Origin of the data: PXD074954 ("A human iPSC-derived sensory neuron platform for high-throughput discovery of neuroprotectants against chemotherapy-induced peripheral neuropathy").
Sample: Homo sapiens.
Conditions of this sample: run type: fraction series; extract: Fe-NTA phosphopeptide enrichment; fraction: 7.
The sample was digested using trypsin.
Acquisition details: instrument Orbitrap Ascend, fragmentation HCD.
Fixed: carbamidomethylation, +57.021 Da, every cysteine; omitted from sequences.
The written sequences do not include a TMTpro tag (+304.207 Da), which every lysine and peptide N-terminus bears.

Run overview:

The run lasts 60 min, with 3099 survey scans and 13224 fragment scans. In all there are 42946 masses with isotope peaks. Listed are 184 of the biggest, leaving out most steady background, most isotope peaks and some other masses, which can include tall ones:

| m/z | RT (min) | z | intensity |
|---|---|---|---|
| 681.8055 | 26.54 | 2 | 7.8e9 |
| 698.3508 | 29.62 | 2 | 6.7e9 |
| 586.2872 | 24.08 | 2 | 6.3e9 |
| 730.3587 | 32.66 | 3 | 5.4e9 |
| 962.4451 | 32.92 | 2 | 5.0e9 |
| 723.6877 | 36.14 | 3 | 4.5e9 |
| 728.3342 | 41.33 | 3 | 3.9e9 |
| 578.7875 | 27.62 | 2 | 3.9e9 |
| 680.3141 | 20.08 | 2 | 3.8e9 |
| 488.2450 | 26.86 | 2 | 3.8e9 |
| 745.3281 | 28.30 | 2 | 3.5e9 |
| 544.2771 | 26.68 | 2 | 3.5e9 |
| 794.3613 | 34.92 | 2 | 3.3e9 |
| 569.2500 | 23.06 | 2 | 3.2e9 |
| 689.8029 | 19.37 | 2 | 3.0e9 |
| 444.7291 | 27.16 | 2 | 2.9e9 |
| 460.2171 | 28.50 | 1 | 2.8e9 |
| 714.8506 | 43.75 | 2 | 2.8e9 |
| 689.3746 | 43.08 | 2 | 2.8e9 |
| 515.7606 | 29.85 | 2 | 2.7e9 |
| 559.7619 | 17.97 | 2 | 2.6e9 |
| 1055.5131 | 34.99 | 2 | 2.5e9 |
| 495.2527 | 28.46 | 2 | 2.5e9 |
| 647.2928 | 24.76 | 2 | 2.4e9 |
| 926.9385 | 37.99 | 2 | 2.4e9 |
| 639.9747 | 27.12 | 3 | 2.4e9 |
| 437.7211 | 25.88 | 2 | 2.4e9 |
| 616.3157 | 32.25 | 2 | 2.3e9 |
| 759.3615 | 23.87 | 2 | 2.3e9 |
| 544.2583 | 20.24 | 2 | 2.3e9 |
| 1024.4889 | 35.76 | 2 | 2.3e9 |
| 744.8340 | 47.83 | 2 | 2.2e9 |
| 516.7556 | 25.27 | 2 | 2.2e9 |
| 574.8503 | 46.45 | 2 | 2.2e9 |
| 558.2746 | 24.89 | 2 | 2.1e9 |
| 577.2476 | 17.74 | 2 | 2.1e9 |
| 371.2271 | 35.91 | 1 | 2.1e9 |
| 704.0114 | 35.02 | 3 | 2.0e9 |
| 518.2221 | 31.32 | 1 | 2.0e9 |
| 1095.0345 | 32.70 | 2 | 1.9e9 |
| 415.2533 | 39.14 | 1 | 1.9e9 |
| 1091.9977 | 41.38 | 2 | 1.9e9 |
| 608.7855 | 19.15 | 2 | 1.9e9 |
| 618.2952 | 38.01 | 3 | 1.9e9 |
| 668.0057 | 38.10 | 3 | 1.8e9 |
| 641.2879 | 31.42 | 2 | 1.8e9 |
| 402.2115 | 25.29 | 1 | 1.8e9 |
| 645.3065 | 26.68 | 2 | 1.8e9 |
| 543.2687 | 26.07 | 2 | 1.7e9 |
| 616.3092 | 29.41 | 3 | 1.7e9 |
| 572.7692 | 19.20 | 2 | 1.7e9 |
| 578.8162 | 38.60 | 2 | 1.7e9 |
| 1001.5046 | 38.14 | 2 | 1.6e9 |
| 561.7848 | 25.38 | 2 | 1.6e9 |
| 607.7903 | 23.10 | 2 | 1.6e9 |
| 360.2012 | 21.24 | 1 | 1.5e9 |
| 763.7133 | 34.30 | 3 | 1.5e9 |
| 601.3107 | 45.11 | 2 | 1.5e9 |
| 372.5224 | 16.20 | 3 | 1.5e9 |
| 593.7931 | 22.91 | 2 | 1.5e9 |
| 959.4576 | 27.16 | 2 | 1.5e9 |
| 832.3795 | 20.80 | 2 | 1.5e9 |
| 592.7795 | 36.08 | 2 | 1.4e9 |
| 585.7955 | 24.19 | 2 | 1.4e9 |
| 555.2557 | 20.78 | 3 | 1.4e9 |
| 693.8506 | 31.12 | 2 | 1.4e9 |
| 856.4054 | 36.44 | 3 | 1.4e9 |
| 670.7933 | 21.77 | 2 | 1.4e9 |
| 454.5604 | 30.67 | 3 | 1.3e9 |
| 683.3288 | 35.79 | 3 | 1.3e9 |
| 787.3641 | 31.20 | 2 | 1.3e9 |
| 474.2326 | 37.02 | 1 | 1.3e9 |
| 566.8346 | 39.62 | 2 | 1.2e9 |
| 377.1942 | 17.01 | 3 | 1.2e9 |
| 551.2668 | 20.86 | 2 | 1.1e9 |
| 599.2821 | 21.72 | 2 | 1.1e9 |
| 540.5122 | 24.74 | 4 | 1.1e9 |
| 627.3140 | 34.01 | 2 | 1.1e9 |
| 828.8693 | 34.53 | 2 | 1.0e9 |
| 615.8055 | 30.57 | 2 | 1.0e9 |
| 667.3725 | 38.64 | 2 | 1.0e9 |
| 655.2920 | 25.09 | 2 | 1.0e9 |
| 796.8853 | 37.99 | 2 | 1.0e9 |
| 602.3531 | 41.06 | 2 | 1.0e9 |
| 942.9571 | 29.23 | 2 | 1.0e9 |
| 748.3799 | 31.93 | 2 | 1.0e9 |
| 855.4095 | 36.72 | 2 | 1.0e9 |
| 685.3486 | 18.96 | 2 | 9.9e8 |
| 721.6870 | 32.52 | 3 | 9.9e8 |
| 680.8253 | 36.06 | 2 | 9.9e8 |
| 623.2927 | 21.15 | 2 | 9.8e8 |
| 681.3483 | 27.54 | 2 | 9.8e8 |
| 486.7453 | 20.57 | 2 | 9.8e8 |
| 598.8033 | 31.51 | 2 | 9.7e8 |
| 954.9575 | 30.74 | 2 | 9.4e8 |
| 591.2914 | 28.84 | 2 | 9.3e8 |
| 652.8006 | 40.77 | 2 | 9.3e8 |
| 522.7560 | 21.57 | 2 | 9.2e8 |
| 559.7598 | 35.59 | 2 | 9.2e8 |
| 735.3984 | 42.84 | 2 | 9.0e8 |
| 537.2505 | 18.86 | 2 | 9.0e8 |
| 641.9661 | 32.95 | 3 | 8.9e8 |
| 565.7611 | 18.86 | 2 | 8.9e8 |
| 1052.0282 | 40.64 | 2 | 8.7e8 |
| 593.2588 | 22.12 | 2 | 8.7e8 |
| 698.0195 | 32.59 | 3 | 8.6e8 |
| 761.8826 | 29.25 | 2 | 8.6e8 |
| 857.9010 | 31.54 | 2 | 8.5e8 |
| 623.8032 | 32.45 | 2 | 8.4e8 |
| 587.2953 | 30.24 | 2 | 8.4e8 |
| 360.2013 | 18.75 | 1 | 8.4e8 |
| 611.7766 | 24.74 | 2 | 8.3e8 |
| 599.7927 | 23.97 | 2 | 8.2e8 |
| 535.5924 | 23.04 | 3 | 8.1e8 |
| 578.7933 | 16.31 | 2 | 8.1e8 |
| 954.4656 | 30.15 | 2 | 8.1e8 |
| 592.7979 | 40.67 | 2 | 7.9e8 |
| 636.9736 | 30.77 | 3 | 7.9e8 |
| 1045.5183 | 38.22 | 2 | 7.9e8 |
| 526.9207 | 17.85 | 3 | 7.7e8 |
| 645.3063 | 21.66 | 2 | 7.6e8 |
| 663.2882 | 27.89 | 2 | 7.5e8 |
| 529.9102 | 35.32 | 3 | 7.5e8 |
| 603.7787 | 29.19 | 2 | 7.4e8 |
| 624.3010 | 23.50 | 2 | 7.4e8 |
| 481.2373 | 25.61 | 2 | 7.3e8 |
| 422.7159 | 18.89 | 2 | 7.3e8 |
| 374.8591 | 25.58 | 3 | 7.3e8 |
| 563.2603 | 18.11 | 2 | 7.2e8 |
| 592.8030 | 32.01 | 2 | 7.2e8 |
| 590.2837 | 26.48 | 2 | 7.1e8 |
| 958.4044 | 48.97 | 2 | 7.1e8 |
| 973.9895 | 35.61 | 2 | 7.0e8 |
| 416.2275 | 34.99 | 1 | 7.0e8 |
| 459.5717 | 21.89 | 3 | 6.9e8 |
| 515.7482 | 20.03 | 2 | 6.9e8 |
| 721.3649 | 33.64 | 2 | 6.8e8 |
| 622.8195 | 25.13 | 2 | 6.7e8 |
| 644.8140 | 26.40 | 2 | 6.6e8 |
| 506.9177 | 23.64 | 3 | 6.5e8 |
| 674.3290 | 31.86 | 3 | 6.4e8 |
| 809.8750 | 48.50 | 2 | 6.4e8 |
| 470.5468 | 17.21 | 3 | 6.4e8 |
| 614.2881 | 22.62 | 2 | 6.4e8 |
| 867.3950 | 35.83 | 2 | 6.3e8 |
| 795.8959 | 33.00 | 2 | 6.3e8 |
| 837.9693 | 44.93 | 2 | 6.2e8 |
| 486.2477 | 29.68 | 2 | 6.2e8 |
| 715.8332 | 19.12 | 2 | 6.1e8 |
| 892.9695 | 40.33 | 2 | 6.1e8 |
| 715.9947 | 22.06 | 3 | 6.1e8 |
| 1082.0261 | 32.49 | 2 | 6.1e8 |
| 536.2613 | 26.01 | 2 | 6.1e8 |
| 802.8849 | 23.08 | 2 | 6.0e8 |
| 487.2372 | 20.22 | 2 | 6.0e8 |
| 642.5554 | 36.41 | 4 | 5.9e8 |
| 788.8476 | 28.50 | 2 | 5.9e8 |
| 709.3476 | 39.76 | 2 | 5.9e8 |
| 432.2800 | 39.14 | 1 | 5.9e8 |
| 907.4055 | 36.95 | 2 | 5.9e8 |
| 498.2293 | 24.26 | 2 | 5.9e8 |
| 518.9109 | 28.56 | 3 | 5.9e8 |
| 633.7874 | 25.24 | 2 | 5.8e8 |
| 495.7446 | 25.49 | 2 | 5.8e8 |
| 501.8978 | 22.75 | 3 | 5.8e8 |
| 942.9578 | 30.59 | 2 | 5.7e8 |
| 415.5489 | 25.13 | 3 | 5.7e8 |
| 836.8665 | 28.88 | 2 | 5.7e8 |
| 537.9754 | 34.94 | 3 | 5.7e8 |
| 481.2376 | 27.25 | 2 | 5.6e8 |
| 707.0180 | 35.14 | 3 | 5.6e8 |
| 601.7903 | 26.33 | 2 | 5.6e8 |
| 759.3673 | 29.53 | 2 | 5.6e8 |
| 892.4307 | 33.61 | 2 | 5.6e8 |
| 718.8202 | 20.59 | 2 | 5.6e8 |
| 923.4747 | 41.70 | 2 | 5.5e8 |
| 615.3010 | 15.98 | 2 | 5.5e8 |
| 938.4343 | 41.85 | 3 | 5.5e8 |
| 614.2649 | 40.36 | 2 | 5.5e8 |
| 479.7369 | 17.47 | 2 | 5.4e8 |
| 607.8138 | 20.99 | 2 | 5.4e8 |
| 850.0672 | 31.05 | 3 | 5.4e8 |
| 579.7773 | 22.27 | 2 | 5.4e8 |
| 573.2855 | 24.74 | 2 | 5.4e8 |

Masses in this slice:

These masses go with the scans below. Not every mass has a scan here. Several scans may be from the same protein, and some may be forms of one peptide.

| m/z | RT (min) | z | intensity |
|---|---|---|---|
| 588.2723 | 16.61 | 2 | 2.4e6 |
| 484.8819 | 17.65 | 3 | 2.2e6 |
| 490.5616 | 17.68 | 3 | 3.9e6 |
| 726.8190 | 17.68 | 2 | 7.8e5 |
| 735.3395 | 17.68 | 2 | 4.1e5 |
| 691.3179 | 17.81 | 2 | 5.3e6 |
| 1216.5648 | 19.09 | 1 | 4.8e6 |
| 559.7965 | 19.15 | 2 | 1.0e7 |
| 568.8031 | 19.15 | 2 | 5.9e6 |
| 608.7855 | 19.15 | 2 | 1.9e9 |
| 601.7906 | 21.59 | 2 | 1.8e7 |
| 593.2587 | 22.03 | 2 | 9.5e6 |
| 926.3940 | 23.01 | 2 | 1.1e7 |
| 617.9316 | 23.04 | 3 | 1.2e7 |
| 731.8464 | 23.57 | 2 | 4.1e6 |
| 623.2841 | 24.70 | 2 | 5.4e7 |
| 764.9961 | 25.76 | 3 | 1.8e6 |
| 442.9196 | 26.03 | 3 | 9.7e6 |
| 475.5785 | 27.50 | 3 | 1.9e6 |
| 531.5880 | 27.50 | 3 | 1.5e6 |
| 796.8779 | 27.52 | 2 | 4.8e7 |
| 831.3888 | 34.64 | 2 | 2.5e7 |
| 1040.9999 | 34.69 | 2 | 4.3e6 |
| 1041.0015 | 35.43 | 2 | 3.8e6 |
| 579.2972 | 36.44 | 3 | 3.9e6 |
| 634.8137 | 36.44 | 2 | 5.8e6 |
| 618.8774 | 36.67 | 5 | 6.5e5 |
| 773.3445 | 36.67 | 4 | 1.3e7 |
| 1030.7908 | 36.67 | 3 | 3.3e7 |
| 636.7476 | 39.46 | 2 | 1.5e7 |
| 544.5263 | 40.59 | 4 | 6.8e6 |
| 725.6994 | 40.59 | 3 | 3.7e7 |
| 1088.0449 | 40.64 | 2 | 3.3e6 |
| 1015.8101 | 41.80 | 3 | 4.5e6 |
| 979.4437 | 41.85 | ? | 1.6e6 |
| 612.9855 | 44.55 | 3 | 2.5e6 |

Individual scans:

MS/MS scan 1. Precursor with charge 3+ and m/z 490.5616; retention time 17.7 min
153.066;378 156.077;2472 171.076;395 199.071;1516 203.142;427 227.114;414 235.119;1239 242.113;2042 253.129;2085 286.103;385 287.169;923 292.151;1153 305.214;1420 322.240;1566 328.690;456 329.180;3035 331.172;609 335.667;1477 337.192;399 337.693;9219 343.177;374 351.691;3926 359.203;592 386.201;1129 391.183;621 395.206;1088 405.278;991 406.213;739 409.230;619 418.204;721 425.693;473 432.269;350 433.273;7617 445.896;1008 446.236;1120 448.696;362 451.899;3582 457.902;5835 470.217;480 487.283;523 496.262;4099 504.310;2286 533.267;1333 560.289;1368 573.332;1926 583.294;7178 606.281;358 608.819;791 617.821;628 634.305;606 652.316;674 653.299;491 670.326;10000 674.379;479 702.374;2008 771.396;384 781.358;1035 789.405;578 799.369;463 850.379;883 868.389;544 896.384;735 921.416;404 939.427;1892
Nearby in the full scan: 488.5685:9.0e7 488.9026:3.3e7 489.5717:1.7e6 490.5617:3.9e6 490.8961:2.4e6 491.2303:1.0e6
Sequence: QAS(ph)ESSSRPH (confidence 99%)
Source protein: Uridine-cytidine kinase 2 (UCK2, Q9BZX2)
Assignments: y1 (156.077), y2 (253.129), y3 (409.230), y4 (496.262), y5 (583.294), y5²⁺ (292.151), y6 (670.326), y6²⁺ (335.667), y7 (799.369), b1 (433.273), b2 (504.310), y2-H2O (235.119), y6-H2O (652.316), y7-H2O (781.358), y7-H2O²⁺ (391.183), y8-H3PO4 (868.389), y9-H3PO4 (939.427), y9-H3PO4²⁺ (470.217), b2-NH3 (487.283), b3-H3PO4 (573.332), b3-H2O (653.299), b4-H3PO4 (702.374), b5-H3PO4 (789.405), b8-H3PO4²⁺ (560.289), b9-H3PO4²⁺ (608.819), a1 (405.278), p-H3PO4³⁺ (457.902), internal SSR (331.172), internal SSSR (418.204), whole tag (305.214)

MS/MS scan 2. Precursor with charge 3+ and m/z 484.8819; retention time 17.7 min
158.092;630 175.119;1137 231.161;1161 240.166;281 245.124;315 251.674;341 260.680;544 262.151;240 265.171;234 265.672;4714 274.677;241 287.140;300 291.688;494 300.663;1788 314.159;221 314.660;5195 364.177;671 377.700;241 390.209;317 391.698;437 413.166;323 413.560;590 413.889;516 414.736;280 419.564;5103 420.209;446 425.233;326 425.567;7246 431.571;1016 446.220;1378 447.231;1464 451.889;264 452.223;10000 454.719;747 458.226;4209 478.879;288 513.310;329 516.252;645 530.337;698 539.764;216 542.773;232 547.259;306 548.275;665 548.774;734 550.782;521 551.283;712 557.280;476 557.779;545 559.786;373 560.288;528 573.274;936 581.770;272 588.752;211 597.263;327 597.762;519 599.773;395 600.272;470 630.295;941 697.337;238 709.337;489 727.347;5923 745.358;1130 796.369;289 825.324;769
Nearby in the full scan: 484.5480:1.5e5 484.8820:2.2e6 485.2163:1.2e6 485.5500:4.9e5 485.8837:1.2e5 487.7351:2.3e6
Sequence: RS(ph)PGGS(ph)GGASR (confidence 99%)
Source protein: Endoplasmic reticulum metallopeptidase 1 (ERMP1, Q7Z2K6)
Assignments: y1 (175.119), y2 (262.151), y4 (390.209), y5 (447.231), y9 (825.324), y9²⁺ (413.166), b1²⁺ (231.161), b2²⁺ (314.660), b4²⁺ (391.698), b5²⁺ (420.209), y1-NH3 (158.092), y2-NH3 (245.124), y6-H3PO4 (516.252), y7-H3PO4 (573.274), y7-H3PO4²⁺ (287.140), y8-H3PO4 (630.295), y9-H3PO4 (727.347), y9-H3PO4²⁺ (364.177), b2-H3PO4 (530.337), b2-H3PO4²⁺ (265.672), b6-H3PO4²⁺ (454.719), b9-H3PO4²⁺ (547.259), p-H3PO4³⁺ (452.223), p-H2O³⁺ (478.879)

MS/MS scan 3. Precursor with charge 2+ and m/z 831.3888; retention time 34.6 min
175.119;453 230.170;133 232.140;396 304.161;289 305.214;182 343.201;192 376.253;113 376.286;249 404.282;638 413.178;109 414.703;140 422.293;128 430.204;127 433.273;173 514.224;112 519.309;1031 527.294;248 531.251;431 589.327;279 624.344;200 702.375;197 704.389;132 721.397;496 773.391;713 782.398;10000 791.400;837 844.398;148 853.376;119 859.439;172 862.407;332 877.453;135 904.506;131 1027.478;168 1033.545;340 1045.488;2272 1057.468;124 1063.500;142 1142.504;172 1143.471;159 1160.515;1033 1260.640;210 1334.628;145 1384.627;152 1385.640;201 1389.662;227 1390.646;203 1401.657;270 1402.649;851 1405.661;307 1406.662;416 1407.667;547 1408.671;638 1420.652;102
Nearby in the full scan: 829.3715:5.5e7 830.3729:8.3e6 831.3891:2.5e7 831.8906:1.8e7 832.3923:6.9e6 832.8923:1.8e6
Sequence: no reliable match

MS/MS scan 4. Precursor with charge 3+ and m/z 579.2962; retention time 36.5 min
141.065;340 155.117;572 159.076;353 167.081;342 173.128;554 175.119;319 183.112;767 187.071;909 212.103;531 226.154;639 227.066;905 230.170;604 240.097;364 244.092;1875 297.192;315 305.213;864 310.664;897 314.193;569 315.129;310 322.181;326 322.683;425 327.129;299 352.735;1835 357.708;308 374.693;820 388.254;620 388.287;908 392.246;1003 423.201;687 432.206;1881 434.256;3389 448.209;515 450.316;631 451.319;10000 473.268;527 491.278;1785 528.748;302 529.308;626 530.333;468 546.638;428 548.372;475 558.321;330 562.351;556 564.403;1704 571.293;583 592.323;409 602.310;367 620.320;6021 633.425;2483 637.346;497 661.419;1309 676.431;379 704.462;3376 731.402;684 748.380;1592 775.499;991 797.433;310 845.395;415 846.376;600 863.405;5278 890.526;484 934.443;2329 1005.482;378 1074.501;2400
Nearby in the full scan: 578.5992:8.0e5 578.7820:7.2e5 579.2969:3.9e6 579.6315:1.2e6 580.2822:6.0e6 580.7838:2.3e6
Sequence: EGEQDAAS(ph)LK (confidence 99%)
Source protein: Zinc finger CCCH domain-containing protein 4 (ZC3H4, Q9UPT8)
Assignments: y1 (451.319), y2 (564.403), y3 (731.402), b1 (434.256), b2 (491.278), b3 (620.320), b4 (748.380), b5 (863.405), b6 (934.443), b7 (1005.482), y3-H3PO4 (633.425), y4-H3PO4 (704.462), y4-H3PO4²⁺ (352.735), y5-H3PO4 (775.499), y5-H3PO4²⁺ (388.254), y6-H3PO4 (890.526), b2-H2O (473.268), b3-H2O (602.310), b5-H2O (845.395), b5-NH3 (846.376), b8-H3PO4 (1074.501), a3 (592.323), p-H3PO4³⁺ (546.638), internal GE-CO (159.076), internal GE (187.071), internal QD (244.092), internal GEQ (315.129), whole tag (305.213)

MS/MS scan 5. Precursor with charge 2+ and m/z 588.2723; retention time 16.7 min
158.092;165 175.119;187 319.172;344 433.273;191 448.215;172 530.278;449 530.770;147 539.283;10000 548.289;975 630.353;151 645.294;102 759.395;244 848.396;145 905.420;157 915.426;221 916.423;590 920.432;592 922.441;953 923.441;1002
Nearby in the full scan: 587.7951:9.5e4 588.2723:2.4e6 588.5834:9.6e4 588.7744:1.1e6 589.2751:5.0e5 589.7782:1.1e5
Sequence: QQS(ph)ESGR (confidence 99%)
Source protein: Mitogen-activated protein kinase kinase kinase 7 (MAP3K7, O43318)
Assignments: y1 (175.119), y3 (319.172), y4 (448.215), b1 (433.273), y1-NH3 (158.092), y6-H3PO4 (645.294), b3-H3PO4 (630.353), b4-H3PO4 (759.395), p-H3PO4²⁺ (539.283)

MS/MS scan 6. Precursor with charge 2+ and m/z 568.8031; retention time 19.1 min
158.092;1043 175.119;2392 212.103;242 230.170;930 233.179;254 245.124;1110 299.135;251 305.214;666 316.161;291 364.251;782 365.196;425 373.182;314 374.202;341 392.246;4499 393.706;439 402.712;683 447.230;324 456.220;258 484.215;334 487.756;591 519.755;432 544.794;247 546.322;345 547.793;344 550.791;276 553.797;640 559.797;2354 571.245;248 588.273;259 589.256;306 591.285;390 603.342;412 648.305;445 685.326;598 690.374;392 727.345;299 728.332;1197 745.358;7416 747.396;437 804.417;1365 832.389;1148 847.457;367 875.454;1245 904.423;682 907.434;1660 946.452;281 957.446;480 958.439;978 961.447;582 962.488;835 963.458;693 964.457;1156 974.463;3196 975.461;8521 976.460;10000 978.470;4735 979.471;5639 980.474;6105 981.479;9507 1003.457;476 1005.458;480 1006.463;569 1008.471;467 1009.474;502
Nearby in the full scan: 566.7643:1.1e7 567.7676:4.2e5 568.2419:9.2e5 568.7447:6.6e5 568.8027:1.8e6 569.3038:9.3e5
Sequence: SPGGSGGASR (confidence 99%)
Source protein: Endoplasmic reticulum metallopeptidase 1 (ERMP1, Q7Z2K6)
Assignments: y1 (175.119), y5 (447.230), y7 (591.285), y8 (648.305), y9 (745.358), y9²⁺ (373.182), b1 (392.246), b3 (546.322), b4 (603.342), b5 (690.374), b6 (747.396), b7 (804.417), b8 (875.454), b9 (962.488), y1-NH3 (158.092), y2-NH3 (245.124), y3-NH3 (316.161), y9-H2O (727.345), y9-NH3 (728.332), a1 (364.251), a8 (847.457), p-H2O²⁺ (559.797), internal PGG (212.103), internal PGGS (299.135), whole tag (305.214)

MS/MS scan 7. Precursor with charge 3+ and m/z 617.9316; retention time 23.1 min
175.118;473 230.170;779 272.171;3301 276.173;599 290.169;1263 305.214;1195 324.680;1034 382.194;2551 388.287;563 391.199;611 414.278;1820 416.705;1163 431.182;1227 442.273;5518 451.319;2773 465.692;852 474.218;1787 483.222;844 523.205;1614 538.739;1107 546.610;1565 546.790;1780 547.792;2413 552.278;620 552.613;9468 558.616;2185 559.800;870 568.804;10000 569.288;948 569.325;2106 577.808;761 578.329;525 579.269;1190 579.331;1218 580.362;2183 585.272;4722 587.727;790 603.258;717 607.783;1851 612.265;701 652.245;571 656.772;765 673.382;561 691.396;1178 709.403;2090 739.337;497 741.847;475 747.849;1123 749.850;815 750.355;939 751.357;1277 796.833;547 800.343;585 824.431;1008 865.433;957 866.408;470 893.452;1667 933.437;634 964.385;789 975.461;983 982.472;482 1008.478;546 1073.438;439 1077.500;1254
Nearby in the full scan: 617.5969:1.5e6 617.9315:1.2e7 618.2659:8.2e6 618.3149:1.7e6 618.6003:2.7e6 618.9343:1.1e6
Sequence: HHS(ph)DS(ph)DEEK (confidence 99%)
Source protein: Zinc finger CCCH domain-containing protein 4 (ZC3H4, Q9UPT8)
Assignments: y1 (451.319), y2 (580.362), y3 (709.403), y4 (824.431), b1 (442.273), b2 (579.331), b2²⁺ (290.169), b4²⁺ (431.182), y3-H2O (691.396), y5-H3PO4 (893.452), y6-H3PO4 (1008.478), y8-H3PO4²⁺ (656.772), b3-H3PO4²⁺ (324.680), b4-H3PO4²⁺ (382.194), b5-H3PO4²⁺ (465.692), b6-H3PO4²⁺ (523.205), b7-H3PO4²⁺ (587.727), b8-H3PO4²⁺ (652.245), a1 (414.278), p-H3PO4³⁺ (585.272), whole tag (305.214)

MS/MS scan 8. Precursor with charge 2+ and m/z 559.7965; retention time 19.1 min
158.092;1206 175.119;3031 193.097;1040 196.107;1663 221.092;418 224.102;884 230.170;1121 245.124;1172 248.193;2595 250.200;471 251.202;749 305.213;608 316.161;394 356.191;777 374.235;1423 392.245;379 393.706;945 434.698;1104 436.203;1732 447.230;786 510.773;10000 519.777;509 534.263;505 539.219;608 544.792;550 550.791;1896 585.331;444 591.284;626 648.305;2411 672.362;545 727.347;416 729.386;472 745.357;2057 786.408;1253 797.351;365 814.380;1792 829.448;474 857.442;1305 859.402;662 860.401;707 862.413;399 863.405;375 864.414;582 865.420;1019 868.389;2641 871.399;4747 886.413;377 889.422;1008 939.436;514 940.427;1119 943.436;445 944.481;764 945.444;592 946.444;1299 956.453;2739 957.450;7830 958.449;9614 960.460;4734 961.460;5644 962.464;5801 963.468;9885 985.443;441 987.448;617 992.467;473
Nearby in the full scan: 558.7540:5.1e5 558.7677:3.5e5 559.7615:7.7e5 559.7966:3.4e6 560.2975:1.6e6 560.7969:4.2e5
Relative to scan 6, the neutral mass is about 18.01 Da lighter. Shared peaks include scan 6's y1, y5, y7, y8 and y9. Moved by the same mass: that scan's b1 to 374.235, b4 to 585.331, b5 to 672.362, b6 to 729.386, b7 to 786.408.
Sequence: S(-h2o)PGGSGGASR (confidence 90%)
Source protein: Endoplasmic reticulum metallopeptidase 1 (ERMP1, Q7Z2K6)
Assignments: y1 (175.119), y5 (447.230), y6 (534.263), y7 (591.284), y8 (648.305), y9 (745.357), b1 (374.235), b4 (585.331), b5 (672.362), b6 (729.386), b7 (786.408), b8 (857.442), b9 (944.481), y1-NH3 (158.092), y2-NH3 (245.124), y3-NH3 (316.161), y9-H2O (727.347), a8 (829.448), p-H2O²⁺ (550.791), whole tag (305.213)

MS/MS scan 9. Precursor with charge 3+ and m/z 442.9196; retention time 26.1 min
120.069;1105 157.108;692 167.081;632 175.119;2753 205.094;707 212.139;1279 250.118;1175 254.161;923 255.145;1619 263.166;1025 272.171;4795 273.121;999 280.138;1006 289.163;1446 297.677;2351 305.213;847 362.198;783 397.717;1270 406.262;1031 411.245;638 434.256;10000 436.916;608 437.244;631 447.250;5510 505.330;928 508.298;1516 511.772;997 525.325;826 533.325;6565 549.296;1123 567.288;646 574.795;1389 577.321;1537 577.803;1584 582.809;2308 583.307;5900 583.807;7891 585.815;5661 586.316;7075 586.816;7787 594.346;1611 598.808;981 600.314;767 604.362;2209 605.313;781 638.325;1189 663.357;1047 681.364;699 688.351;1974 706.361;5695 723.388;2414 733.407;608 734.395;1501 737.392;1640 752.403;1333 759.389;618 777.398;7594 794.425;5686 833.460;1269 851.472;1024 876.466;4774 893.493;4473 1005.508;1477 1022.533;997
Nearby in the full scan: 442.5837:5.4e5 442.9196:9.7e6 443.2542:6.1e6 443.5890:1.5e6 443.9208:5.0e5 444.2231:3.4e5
Sequence: EVAES(-h2o)PRPR (confidence 90%)
Source protein: Pleckstrin homology-like domain family B member 1 (PHLDB1, Q86UU1)
Assignments: y1 (175.119), y2 (272.171), y4 (525.325), y4²⁺ (263.166), y5 (594.346), y5²⁺ (297.677), y6 (723.388), y6²⁺ (362.198), y7 (794.425), y7²⁺ (397.717), y8 (893.493), y8²⁺ (447.250), b1 (434.256), b2 (533.325), b3 (604.362), b4 (733.407), y1-H2O (157.108), y2-H2O (254.161), y2-NH3 (255.145), y3-NH3 (411.245), y4-NH3 (508.298), y5-NH3 (577.321), y5-NH3²⁺ (289.163), y6-NH3 (706.361), y7-NH3 (777.398), y8-NH3 (876.466), a1 (406.262), a2 (505.330), p-H2O³⁺ (436.916), p-NH3³⁺ (437.244), internal S(-h2o)P (167.081), whole tag (305.213)

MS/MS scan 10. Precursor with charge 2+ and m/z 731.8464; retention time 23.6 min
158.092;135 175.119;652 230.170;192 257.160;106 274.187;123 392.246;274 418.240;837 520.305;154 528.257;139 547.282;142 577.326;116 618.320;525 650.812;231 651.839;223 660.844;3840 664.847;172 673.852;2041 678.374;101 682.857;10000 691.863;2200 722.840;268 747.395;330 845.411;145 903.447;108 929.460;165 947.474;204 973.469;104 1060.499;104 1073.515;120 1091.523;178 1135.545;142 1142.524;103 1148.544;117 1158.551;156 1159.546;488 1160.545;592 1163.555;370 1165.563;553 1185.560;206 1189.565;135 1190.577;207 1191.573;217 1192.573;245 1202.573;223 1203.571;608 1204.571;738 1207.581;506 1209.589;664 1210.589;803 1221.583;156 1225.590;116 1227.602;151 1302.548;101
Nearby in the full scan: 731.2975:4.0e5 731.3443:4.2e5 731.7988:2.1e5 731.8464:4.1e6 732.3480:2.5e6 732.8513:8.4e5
Sequence: SQGTS(ph)AEGSVR (confidence 98%)
Source protein: Golgin subfamily A member 3 (GOLGA3, Q08378)
Assignments: y1 (175.119), y2 (274.187), y4 (418.240), y5 (547.282), y6 (618.320), b1 (392.246), b2 (520.305), b3 (577.326), b4 (678.374), y1-NH3 (158.092), y2-NH3 (257.160), y9-H3PO4 (845.411), y10-H3PO4 (973.469), b5-H3PO4 (747.395), b7-H3PO4 (947.474), b9-H3PO4 (1091.523), p-H3PO4²⁺ (682.857), p-H2O²⁺ (722.840)

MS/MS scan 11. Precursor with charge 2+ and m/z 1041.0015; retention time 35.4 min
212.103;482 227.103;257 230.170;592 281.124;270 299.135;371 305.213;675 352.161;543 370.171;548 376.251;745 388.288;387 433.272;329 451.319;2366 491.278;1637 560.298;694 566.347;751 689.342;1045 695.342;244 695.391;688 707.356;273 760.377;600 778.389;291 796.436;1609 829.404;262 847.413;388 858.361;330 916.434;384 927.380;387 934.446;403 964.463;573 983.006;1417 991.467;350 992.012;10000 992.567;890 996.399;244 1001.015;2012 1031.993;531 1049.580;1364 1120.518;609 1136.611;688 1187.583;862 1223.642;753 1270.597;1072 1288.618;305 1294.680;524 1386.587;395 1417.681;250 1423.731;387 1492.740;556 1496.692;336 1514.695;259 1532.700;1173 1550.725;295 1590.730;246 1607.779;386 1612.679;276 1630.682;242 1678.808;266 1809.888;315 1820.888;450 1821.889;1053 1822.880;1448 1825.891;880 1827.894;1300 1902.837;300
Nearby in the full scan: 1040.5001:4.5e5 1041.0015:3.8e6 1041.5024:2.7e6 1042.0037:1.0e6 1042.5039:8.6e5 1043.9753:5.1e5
Sequence: ADS(ph)EASSGPVTEDK (confidence 99%)
Source protein: SLIT-ROBO Rho GTPase-activating protein 1 (SRGAP1, Q7Z6B7)
Assignments: y1 (451.319), y2 (566.347), y3 (695.391), y4 (796.436), y6 (992.567), y7 (1049.580), y8 (1136.611), y9 (1223.642), y10 (1294.680), y11 (1423.731), y12 (1590.730), b1 (376.251), b2 (491.278), b5 (858.361), b13 (1630.682), y12-H3PO4 (1492.740), y13-H3PO4 (1607.779), b3-H3PO4 (560.298), b4-H3PO4 (689.342), b5-H3PO4 (760.377), b6-H3PO4 (847.413), b6-H2O (927.380), b7-H3PO4 (934.446), b8-H3PO4 (991.467), b10-H3PO4 (1187.583), b12-H3PO4 (1417.681), b13-H3PO4 (1532.700), b13-H2O (1612.679), p-H3PO4²⁺ (992.012), p-H2O²⁺ (1031.993), whole tag (305.213)

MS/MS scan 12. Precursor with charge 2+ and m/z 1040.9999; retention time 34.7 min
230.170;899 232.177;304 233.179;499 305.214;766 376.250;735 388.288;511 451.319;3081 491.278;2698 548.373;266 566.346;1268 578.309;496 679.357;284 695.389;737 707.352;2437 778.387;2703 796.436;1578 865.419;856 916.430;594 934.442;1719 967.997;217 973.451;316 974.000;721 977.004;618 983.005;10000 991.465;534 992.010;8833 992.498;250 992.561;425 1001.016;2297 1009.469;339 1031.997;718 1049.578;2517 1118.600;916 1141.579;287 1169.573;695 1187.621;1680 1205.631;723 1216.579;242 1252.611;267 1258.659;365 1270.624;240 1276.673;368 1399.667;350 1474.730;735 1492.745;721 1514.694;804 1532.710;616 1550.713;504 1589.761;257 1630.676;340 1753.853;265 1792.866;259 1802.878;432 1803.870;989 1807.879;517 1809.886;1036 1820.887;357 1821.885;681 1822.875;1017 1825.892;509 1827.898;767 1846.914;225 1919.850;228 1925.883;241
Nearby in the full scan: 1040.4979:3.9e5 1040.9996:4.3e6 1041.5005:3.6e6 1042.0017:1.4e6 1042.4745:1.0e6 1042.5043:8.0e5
The same precursor as scan 11. A modification may sit on another residue here, which would move the fragments between the two sites. Recurring here: scan 11's b2, b13, y1, y2, y3, y4, y6 and y7.
Sequence: ADSEASS(ph)GPVTEDK (confidence 99%)
Source protein: SLIT-ROBO Rho GTPase-activating protein 1 (SRGAP1, Q7Z6B7)
Assignments: y1 (451.319), y2 (566.346), y3 (695.389), y4 (796.436), y6 (992.561), y7 (1049.578), y8 (1216.579), b1 (376.250), b2 (491.278), b3 (578.309), b4 (707.352), b5 (778.387), b6 (865.419), b13 (1630.676), y8-H3PO4 (1118.600), y9-H3PO4 (1205.631), y10-H3PO4 (1276.673), y12-H3PO4 (1492.745), b7-H3PO4 (934.442), b8-H3PO4 (991.465), b13-H3PO4 (1532.710), a4 (679.357), p-H3PO4²⁺ (992.010), p-H2O²⁺ (1031.997), whole tag (305.214)

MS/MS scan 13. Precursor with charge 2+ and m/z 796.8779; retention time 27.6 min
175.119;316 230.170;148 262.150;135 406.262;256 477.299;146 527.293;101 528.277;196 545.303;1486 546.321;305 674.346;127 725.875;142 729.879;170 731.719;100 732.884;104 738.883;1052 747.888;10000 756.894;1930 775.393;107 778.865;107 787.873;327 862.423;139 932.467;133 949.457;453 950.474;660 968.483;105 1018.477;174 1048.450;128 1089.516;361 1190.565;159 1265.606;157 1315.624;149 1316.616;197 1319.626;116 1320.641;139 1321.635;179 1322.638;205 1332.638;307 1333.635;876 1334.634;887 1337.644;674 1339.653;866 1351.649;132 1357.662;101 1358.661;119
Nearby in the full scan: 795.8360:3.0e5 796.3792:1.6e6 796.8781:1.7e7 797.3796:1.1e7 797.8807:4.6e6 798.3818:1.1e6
Sequence: TAS(ph)SSTEPSVSR (confidence 98%)
Source protein: Oxysterol-binding protein-related protein 6 (OSBPL6, Q9BZF3)
Assignments: y1 (175.119), y2 (262.150), y5 (545.303), y6 (674.346), y7 (775.393), y8 (862.423), y9 (949.457), b1 (406.262), b2 (477.299), b7 (1048.450), y5-H2O (527.293), y5-NH3 (528.277), y10-H3PO4 (1018.477), y11-H3PO4 (1089.516), b3-H3PO4 (546.321), b7-H3PO4 (950.474), p-H3PO4²⁺ (747.888), p-H2O²⁺ (787.873)

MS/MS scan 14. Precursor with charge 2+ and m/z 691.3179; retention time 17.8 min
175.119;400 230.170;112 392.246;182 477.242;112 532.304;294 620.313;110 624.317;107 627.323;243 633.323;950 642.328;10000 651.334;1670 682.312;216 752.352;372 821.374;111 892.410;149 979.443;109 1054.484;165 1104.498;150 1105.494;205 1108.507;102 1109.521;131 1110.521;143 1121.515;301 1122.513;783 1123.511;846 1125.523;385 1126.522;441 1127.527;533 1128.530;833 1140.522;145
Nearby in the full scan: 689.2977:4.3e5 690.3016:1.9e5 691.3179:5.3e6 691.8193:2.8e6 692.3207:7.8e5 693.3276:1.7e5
Sequence: SAS(ph)SSTSSQR (confidence 95%)
Source protein: Oxysterol-binding protein-related protein 6 (OSBPL6, Q9BZF3)
Assignments: y1 (175.119), y4 (477.242), y7 (752.352), b1 (392.246), y8-H3PO4 (821.374), y9-H3PO4 (892.410), b3-H3PO4 (532.304), b9-H3PO4 (1109.521), p-H3PO4²⁺ (642.328), p-H2O²⁺ (682.312), b9-H3PO4+i (1110.521)

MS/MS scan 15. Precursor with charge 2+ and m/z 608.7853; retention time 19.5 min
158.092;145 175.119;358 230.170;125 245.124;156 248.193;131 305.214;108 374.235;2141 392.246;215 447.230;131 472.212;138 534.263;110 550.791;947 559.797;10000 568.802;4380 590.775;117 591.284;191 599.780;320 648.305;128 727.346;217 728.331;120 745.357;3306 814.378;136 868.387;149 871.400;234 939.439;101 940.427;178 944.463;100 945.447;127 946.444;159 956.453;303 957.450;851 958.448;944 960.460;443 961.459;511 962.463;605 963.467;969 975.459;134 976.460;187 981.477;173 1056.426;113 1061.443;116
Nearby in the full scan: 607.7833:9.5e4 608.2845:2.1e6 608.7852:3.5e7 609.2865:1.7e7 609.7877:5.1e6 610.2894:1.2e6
Relative to scan 6, this peptide measures about 79.96 Da heavier. Shared peaks include that scan's y1, y5, y7, y8 and y9. Shifted by that mass: scan 6's b1 to 472.212.
Sequence: S(ph)PGGSGGASR (confidence 99%)
Source protein: Endoplasmic reticulum metallopeptidase 1 (ERMP1, Q7Z2K6)
Assignments: y1 (175.119), y5 (447.230), y6 (534.263), y7 (591.284), y8 (648.305), y9 (745.357), b1 (472.212), y1-NH3 (158.092), y2-NH3 (245.124), y9-H2O (727.346), y9-NH3 (728.331), p-H3PO4²⁺ (559.797), p-H2O²⁺ (599.780), whole tag (305.214)

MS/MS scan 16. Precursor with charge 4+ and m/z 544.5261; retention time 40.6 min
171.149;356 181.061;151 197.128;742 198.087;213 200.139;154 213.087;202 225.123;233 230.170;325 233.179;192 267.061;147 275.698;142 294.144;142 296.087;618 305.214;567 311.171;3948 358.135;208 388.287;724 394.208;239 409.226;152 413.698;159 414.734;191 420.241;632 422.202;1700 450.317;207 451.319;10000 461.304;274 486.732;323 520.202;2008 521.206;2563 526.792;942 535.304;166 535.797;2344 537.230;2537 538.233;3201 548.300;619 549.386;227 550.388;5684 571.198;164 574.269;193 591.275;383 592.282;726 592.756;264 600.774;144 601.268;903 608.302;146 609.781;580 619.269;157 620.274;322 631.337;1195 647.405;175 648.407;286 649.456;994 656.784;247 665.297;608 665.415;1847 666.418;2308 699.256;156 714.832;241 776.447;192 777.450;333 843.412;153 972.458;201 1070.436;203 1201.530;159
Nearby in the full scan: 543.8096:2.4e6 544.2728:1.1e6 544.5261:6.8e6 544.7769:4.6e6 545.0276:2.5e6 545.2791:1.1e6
Sequence: DQT(ph)PDENDQVVVK (confidence 99%)
Source protein: Insulin-like growth factor 2 mRNA-binding protein 3 (IGF2BP3, O00425)
Assignments: y1 (451.319), y2 (550.388), y2²⁺ (275.698), y3 (649.456), b1 (420.241), b2 (548.300), b6 (1070.436), b3-H3PO4 (631.337), b5-H3PO4 (843.412), b6-H3PO4 (972.458), b8-H3PO4 (1201.530), internal NDQ (358.135), internal PDEND (571.198), internal PDENDQ (699.256), whole tag (305.214)

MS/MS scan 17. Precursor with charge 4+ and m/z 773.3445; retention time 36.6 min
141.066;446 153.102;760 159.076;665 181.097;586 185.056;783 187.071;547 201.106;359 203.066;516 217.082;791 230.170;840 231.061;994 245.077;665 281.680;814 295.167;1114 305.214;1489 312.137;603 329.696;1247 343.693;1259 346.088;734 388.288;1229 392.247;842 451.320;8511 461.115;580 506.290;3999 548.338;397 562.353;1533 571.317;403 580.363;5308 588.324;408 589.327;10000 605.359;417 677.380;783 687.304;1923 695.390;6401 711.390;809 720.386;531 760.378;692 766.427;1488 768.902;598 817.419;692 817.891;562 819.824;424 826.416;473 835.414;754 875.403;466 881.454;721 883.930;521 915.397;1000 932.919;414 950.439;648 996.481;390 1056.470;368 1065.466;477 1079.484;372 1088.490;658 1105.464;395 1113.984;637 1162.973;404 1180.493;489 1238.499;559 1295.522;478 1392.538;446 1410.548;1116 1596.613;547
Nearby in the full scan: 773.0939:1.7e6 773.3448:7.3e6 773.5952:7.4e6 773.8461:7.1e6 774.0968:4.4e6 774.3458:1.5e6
Sequence: SNT(ph)PMGDKDDDDDDDADEK (confidence 99%)
Source protein: E3 ubiquitin-protein ligase UBR4 (UBR4, Q5T4S7)
Assignments: y1 (451.320), y2 (580.363), y3 (695.390), y4 (766.427), y5 (881.454), y6 (996.481), y14²⁺ (1088.490), b1 (392.247), b2 (506.290), b3 (687.304), b5 (915.397), b8²⁺ (760.378), b9²⁺ (817.891), b10²⁺ (875.403), b11²⁺ (932.919), b14²⁺ (1105.464), b15²⁺ (1162.973), y2-H2O (562.353), y2-H2O²⁺ (281.680), y3-H2O (677.380), y14-H2O²⁺ (1079.484), b3-H3PO4 (589.327), b5-H3PO4 (817.419), b8-H3PO4²⁺ (711.390), b9-H3PO4²⁺ (768.902), b10-H3PO4²⁺ (826.416), b11-H3PO4²⁺ (883.930), b14-H3PO4²⁺ (1056.470), b15-H3PO4²⁺ (1113.984), internal DA-CO (159.076), internal DA (187.071), internal DD-CO (203.066), internal DE-CO (217.082), internal DD (231.061), internal DE (245.077), internal DDD (346.088), internal DDDD (461.115), internal DK (548.338), internal GDK (605.359), internal GDKD (720.386), whole tag (305.214)

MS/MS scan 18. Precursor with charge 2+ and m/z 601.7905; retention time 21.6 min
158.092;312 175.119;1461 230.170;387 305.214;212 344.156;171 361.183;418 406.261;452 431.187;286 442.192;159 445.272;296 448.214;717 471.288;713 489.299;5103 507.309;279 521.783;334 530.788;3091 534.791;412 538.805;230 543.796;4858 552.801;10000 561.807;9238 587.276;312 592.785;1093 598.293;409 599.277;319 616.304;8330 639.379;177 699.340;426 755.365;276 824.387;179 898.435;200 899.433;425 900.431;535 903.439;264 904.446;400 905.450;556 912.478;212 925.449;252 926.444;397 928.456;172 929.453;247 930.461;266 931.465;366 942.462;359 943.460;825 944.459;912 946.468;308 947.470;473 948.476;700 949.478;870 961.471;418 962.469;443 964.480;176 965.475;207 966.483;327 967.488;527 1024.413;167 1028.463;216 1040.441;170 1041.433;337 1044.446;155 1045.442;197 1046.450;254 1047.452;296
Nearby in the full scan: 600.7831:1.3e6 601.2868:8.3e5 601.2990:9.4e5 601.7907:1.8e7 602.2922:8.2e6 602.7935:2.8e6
Sequence: TT(ph)PASGER (confidence 99%)
Source protein: Nucleoprotein TPR (TPR, P12270)
Assignments: y1 (175.119), y3 (361.183), y4 (448.214), y6 (616.304), b1 (406.261), b2 (587.276), b4 (755.365), b7 (1028.463), y1-NH3 (158.092), y3-NH3 (344.156), y4-NH3 (431.187), y6-H2O (598.293), y6-NH3 (599.277), y7-H3PO4 (699.340), b2-H3PO4 (489.299), b5-H2O (824.387), p-H3PO4²⁺ (552.801), p-H2O²⁺ (592.785), internal PASGE (442.192), whole tag (305.214)

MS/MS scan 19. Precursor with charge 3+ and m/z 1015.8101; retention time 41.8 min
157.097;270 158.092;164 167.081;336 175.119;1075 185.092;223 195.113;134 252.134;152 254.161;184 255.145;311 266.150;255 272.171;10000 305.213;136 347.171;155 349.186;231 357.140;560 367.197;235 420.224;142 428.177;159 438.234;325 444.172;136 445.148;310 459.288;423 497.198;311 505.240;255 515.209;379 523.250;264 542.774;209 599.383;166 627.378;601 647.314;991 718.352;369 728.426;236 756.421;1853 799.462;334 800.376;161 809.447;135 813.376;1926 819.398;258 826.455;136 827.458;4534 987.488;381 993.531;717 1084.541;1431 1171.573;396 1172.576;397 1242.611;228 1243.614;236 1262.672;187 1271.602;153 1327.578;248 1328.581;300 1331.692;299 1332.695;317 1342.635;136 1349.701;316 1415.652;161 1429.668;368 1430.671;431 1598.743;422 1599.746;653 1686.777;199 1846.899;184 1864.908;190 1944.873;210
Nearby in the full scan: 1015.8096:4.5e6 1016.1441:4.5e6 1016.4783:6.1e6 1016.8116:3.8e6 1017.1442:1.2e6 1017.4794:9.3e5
Sequence: PGPAEAPS(ph)PTASPSGDASPPATAPYDPR (confidence 98%)
Source protein: Zinc finger CCCH domain-containing protein 4 (ZC3H4, Q9UPT8)
Assignments: y1 (175.119), y2 (272.171), y5 (647.314), y6 (718.352), y7 (819.398), y9 (987.488), y10 (1084.541), y10²⁺ (542.774), y11 (1171.573), y12 (1242.611), y16 (1598.743), b2 (459.288), b4 (627.378), b5 (756.421), b6 (827.458), y1-NH3 (158.092), y2-H2O (254.161), y2-NH3 (255.145), b6-H2O (809.447), b8-H3PO4 (993.531), b10-H2O (1271.602), b11-H3PO4 (1262.672), b11-H2O (1342.635), b12-H3PO4 (1349.701), b12-H2O (1429.668), a4 (599.383), a5 (728.426), a6 (799.462), internal SP-CO (157.097), internal SP-H2O (167.081), internal SP (185.092), internal PP (195.113), internal PPA (266.150), internal PSGD (357.140), internal PPAT (367.197), internal PSGDA (428.177), internal PPATA (438.234), internal PSGDAS (515.209), whole tag (305.213), y11+i (1172.576), y12+i (1243.614), b12-H2O+i (1430.671), y16+i (1599.746)

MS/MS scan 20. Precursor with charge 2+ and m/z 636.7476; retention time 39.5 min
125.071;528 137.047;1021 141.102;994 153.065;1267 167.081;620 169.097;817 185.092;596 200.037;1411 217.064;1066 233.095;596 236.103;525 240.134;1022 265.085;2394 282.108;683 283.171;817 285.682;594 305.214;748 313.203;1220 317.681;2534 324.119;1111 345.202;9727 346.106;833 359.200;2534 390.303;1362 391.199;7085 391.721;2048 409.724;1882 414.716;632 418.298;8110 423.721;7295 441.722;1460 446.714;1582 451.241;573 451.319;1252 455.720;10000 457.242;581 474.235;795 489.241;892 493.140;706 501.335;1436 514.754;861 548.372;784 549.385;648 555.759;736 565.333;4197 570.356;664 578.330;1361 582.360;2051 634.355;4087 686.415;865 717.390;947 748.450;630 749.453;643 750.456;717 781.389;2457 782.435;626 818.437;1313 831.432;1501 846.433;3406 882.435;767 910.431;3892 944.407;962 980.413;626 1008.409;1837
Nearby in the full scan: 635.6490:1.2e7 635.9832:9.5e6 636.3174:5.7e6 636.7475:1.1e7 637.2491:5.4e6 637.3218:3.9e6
Sequence: LM(ox)S(ph)M(ox)EMD (confidence 99%)
Source protein: Prostaglandin F2 receptor negative regulator (PTGFRN, Q9P2B2)
Assignments: y2 (265.085), b1 (418.298), b2 (565.333), b5 (1008.409), b2-CH4SO (501.335), b3-H3PO4 (634.355), b4-H3PO4 (781.389), b5-H3PO4 (910.431), b5-CH4SO (944.407), a1 (390.303), a5 (980.413), whole tag (305.214)

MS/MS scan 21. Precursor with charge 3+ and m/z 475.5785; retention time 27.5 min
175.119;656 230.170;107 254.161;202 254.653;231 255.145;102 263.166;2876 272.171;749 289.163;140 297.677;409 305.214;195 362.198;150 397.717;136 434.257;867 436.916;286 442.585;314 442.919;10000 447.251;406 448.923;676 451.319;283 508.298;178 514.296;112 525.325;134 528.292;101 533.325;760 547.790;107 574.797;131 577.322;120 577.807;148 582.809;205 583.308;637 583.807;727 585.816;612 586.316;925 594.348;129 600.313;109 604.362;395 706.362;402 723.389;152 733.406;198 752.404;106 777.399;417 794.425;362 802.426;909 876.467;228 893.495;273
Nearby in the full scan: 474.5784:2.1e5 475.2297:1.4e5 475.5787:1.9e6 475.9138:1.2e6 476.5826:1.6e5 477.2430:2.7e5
Compared with scan 9, the neutral mass is about 97.98 Da heavier. The peaks in common include scan 9's b1, b2, b3, b4, y1, y2, y4 and y4²⁺.
Sequence: EVAES(ph)PRPR (confidence 99%)
Source protein: Pleckstrin homology-like domain family B member 1 (PHLDB1, Q86UU1)
Assignments: y1 (175.119), y2 (272.171), y4 (525.325), y4²⁺ (263.166), b1 (434.257), b2 (533.325), b3 (604.362), b4 (733.406), y2-H2O (254.161), y2-NH3 (255.145), y4-NH3 (508.298), y4-NH3²⁺ (254.653), y5-H3PO4 (594.348), y5-H3PO4²⁺ (297.677), y6-H3PO4 (723.389), y6-H3PO4²⁺ (362.198), y7-H3PO4 (794.425), y7-H3PO4²⁺ (397.717), y8-H3PO4 (893.495), y8-H3PO4²⁺ (447.251), b5-H3PO4 (802.426), b7-H3PO4²⁺ (528.292), p-H3PO4³⁺ (442.919), whole tag (305.214)

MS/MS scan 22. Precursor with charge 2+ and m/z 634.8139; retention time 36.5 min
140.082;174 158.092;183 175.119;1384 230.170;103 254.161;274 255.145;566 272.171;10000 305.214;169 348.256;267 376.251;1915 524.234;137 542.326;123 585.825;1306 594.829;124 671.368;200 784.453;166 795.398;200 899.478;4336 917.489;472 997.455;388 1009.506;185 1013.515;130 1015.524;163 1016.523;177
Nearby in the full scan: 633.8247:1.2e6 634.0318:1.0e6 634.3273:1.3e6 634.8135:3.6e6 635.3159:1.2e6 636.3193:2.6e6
Sequence: APS(ph)EIDPR (confidence 99%)
Source protein: Tetratricopeptide repeat protein 4 (TTC4, O95801)
Assignments: y1 (175.119), y2 (272.171), b1 (376.251), b6 (997.455), y1-NH3 (158.092), y2-H2O (254.161), y2-NH3 (255.145), y7-H3PO4 (795.398), b3-H3PO4 (542.326), b4-H3PO4 (671.368), b5-H3PO4 (784.453), b6-H3PO4 (899.478), a1 (348.256), p-H3PO4²⁺ (585.825), whole tag (305.214)

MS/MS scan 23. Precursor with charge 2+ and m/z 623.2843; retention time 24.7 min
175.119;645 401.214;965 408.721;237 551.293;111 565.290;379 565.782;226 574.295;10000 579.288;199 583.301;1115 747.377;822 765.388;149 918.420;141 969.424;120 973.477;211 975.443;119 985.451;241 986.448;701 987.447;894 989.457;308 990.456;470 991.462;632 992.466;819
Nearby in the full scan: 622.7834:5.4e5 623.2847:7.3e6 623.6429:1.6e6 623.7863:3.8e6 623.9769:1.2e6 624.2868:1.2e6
Sequence: GGCVS(ph)PER (confidence 90%)
Source protein: Zinc finger protein 777 (ZNF777, Q9ULD5)
Assignments: y1 (175.119), y3 (401.214), b3 (579.288), b5-H3PO4 (747.377), b7-H3PO4 (973.477), a3 (551.293), p-H3PO4²⁺ (574.295)

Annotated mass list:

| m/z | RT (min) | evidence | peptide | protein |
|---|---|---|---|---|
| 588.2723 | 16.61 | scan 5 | QQS(ph)ESGR | MAP3K7 |
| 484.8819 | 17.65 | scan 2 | RS(ph)PGGS(ph)GGASR | ERMP1 |
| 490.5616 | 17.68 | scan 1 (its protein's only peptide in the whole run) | QAS(ph)ESSSRPH | UCK2 (rests on one peptide) |
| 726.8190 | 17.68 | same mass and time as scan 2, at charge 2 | RS(ph)PGGS(ph)GGASR | ERMP1 |
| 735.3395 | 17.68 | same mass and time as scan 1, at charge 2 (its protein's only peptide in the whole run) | QAS(ph)ESSSRPH | UCK2 (rests on one peptide) |
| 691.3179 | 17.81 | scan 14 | SAS(ph)SSTSSQR | OSBPL6 |
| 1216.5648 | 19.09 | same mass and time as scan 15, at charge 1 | S(ph)PGGSGGASR | ERMP1 |
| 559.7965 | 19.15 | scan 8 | S(-h2o)PGGSGGASR | ERMP1 |
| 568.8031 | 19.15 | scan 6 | SPGGSGGASR | ERMP1 |
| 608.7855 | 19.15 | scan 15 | S(ph)PGGSGGASR | ERMP1 |
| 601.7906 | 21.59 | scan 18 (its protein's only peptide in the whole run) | TT(ph)PASGER | TPR (rests on one peptide) |
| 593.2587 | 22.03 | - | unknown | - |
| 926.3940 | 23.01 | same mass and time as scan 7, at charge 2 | HHS(ph)DS(ph)DEEK | ZC3H4 |
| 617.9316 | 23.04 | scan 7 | HHS(ph)DS(ph)DEEK | ZC3H4 |
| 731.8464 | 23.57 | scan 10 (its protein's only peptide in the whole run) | SQGTS(ph)AEGSVR | GOLGA3 (rests on one peptide) |
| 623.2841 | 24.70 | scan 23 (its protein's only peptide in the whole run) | GGCVS(ph)PER | ZNF777 (rests on one peptide) |
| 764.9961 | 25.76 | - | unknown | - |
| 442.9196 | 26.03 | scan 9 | EVAES(-h2o)PRPR | PHLDB1 |
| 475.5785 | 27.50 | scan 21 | EVAES(ph)PRPR | PHLDB1 |
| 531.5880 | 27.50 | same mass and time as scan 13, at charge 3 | TAS(ph)SSTEPSVSR | OSBPL6 |
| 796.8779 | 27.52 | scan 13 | TAS(ph)SSTEPSVSR | OSBPL6 |
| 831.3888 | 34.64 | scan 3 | unknown | - |
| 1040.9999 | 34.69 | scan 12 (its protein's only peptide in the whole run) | ADSEASS(ph)GPVTEDK | SRGAP1 (rests on one peptide) |
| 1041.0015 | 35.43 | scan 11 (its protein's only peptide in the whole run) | ADS(ph)EASSGPVTEDK | SRGAP1 (rests on one peptide) |
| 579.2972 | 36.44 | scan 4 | EGEQDAAS(ph)LK | ZC3H4 |
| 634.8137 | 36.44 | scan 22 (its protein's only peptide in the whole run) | APS(ph)EIDPR | TTC4 (rests on one peptide) |
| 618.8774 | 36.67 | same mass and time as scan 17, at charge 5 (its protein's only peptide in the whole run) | SNT(ph)PMGDKDDDDDDDADEK | UBR4 (rests on one peptide) |
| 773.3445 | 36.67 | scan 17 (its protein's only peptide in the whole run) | SNT(ph)PMGDKDDDDDDDADEK | UBR4 (rests on one peptide) |
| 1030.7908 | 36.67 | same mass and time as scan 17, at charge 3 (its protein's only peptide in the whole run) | SNT(ph)PMGDKDDDDDDDADEK | UBR4 (rests on one peptide) |
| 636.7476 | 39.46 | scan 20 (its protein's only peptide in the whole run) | LM(ox)S(ph)M(ox)EMD | PTGFRN (rests on one peptide) |
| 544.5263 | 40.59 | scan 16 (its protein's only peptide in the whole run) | DQT(ph)PDENDQVVVK | IGF2BP3 (rests on one peptide) |
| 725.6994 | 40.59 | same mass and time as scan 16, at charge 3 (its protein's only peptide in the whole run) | DQT(ph)PDENDQVVVK | IGF2BP3 (rests on one peptide) |
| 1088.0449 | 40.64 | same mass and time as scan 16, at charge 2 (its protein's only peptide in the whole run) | DQT(ph)PDENDQVVVK | IGF2BP3 (rests on one peptide) |
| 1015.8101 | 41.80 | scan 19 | PGPAEAPS(ph)PTASPSGDASPPATAPYDPR | ZC3H4 |
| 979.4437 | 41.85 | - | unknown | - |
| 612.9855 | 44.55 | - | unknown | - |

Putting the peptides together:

- Scans 2, 6, 8 and 15: 2 peptides of Endoplasmic reticulum metallopeptidase 1 (ERMP1, Q7Z2K6). These scans cover residues 52-62 of its 904 residues.
- Scans 4, 7 and 19: 3 peptides of Zinc finger CCCH domain-containing protein 4 (ZC3H4, Q9UPT8). These scans cover residues 90-98, 1097-1124 and 1279-1288 of its 1303 residues.
- Scans 13 and 14: 2 peptides of Oxysterol-binding protein-related protein 6 (OSBPL6, Q9BZF3). These scans cover residues 21-30 and 42-53 of its 934 residues.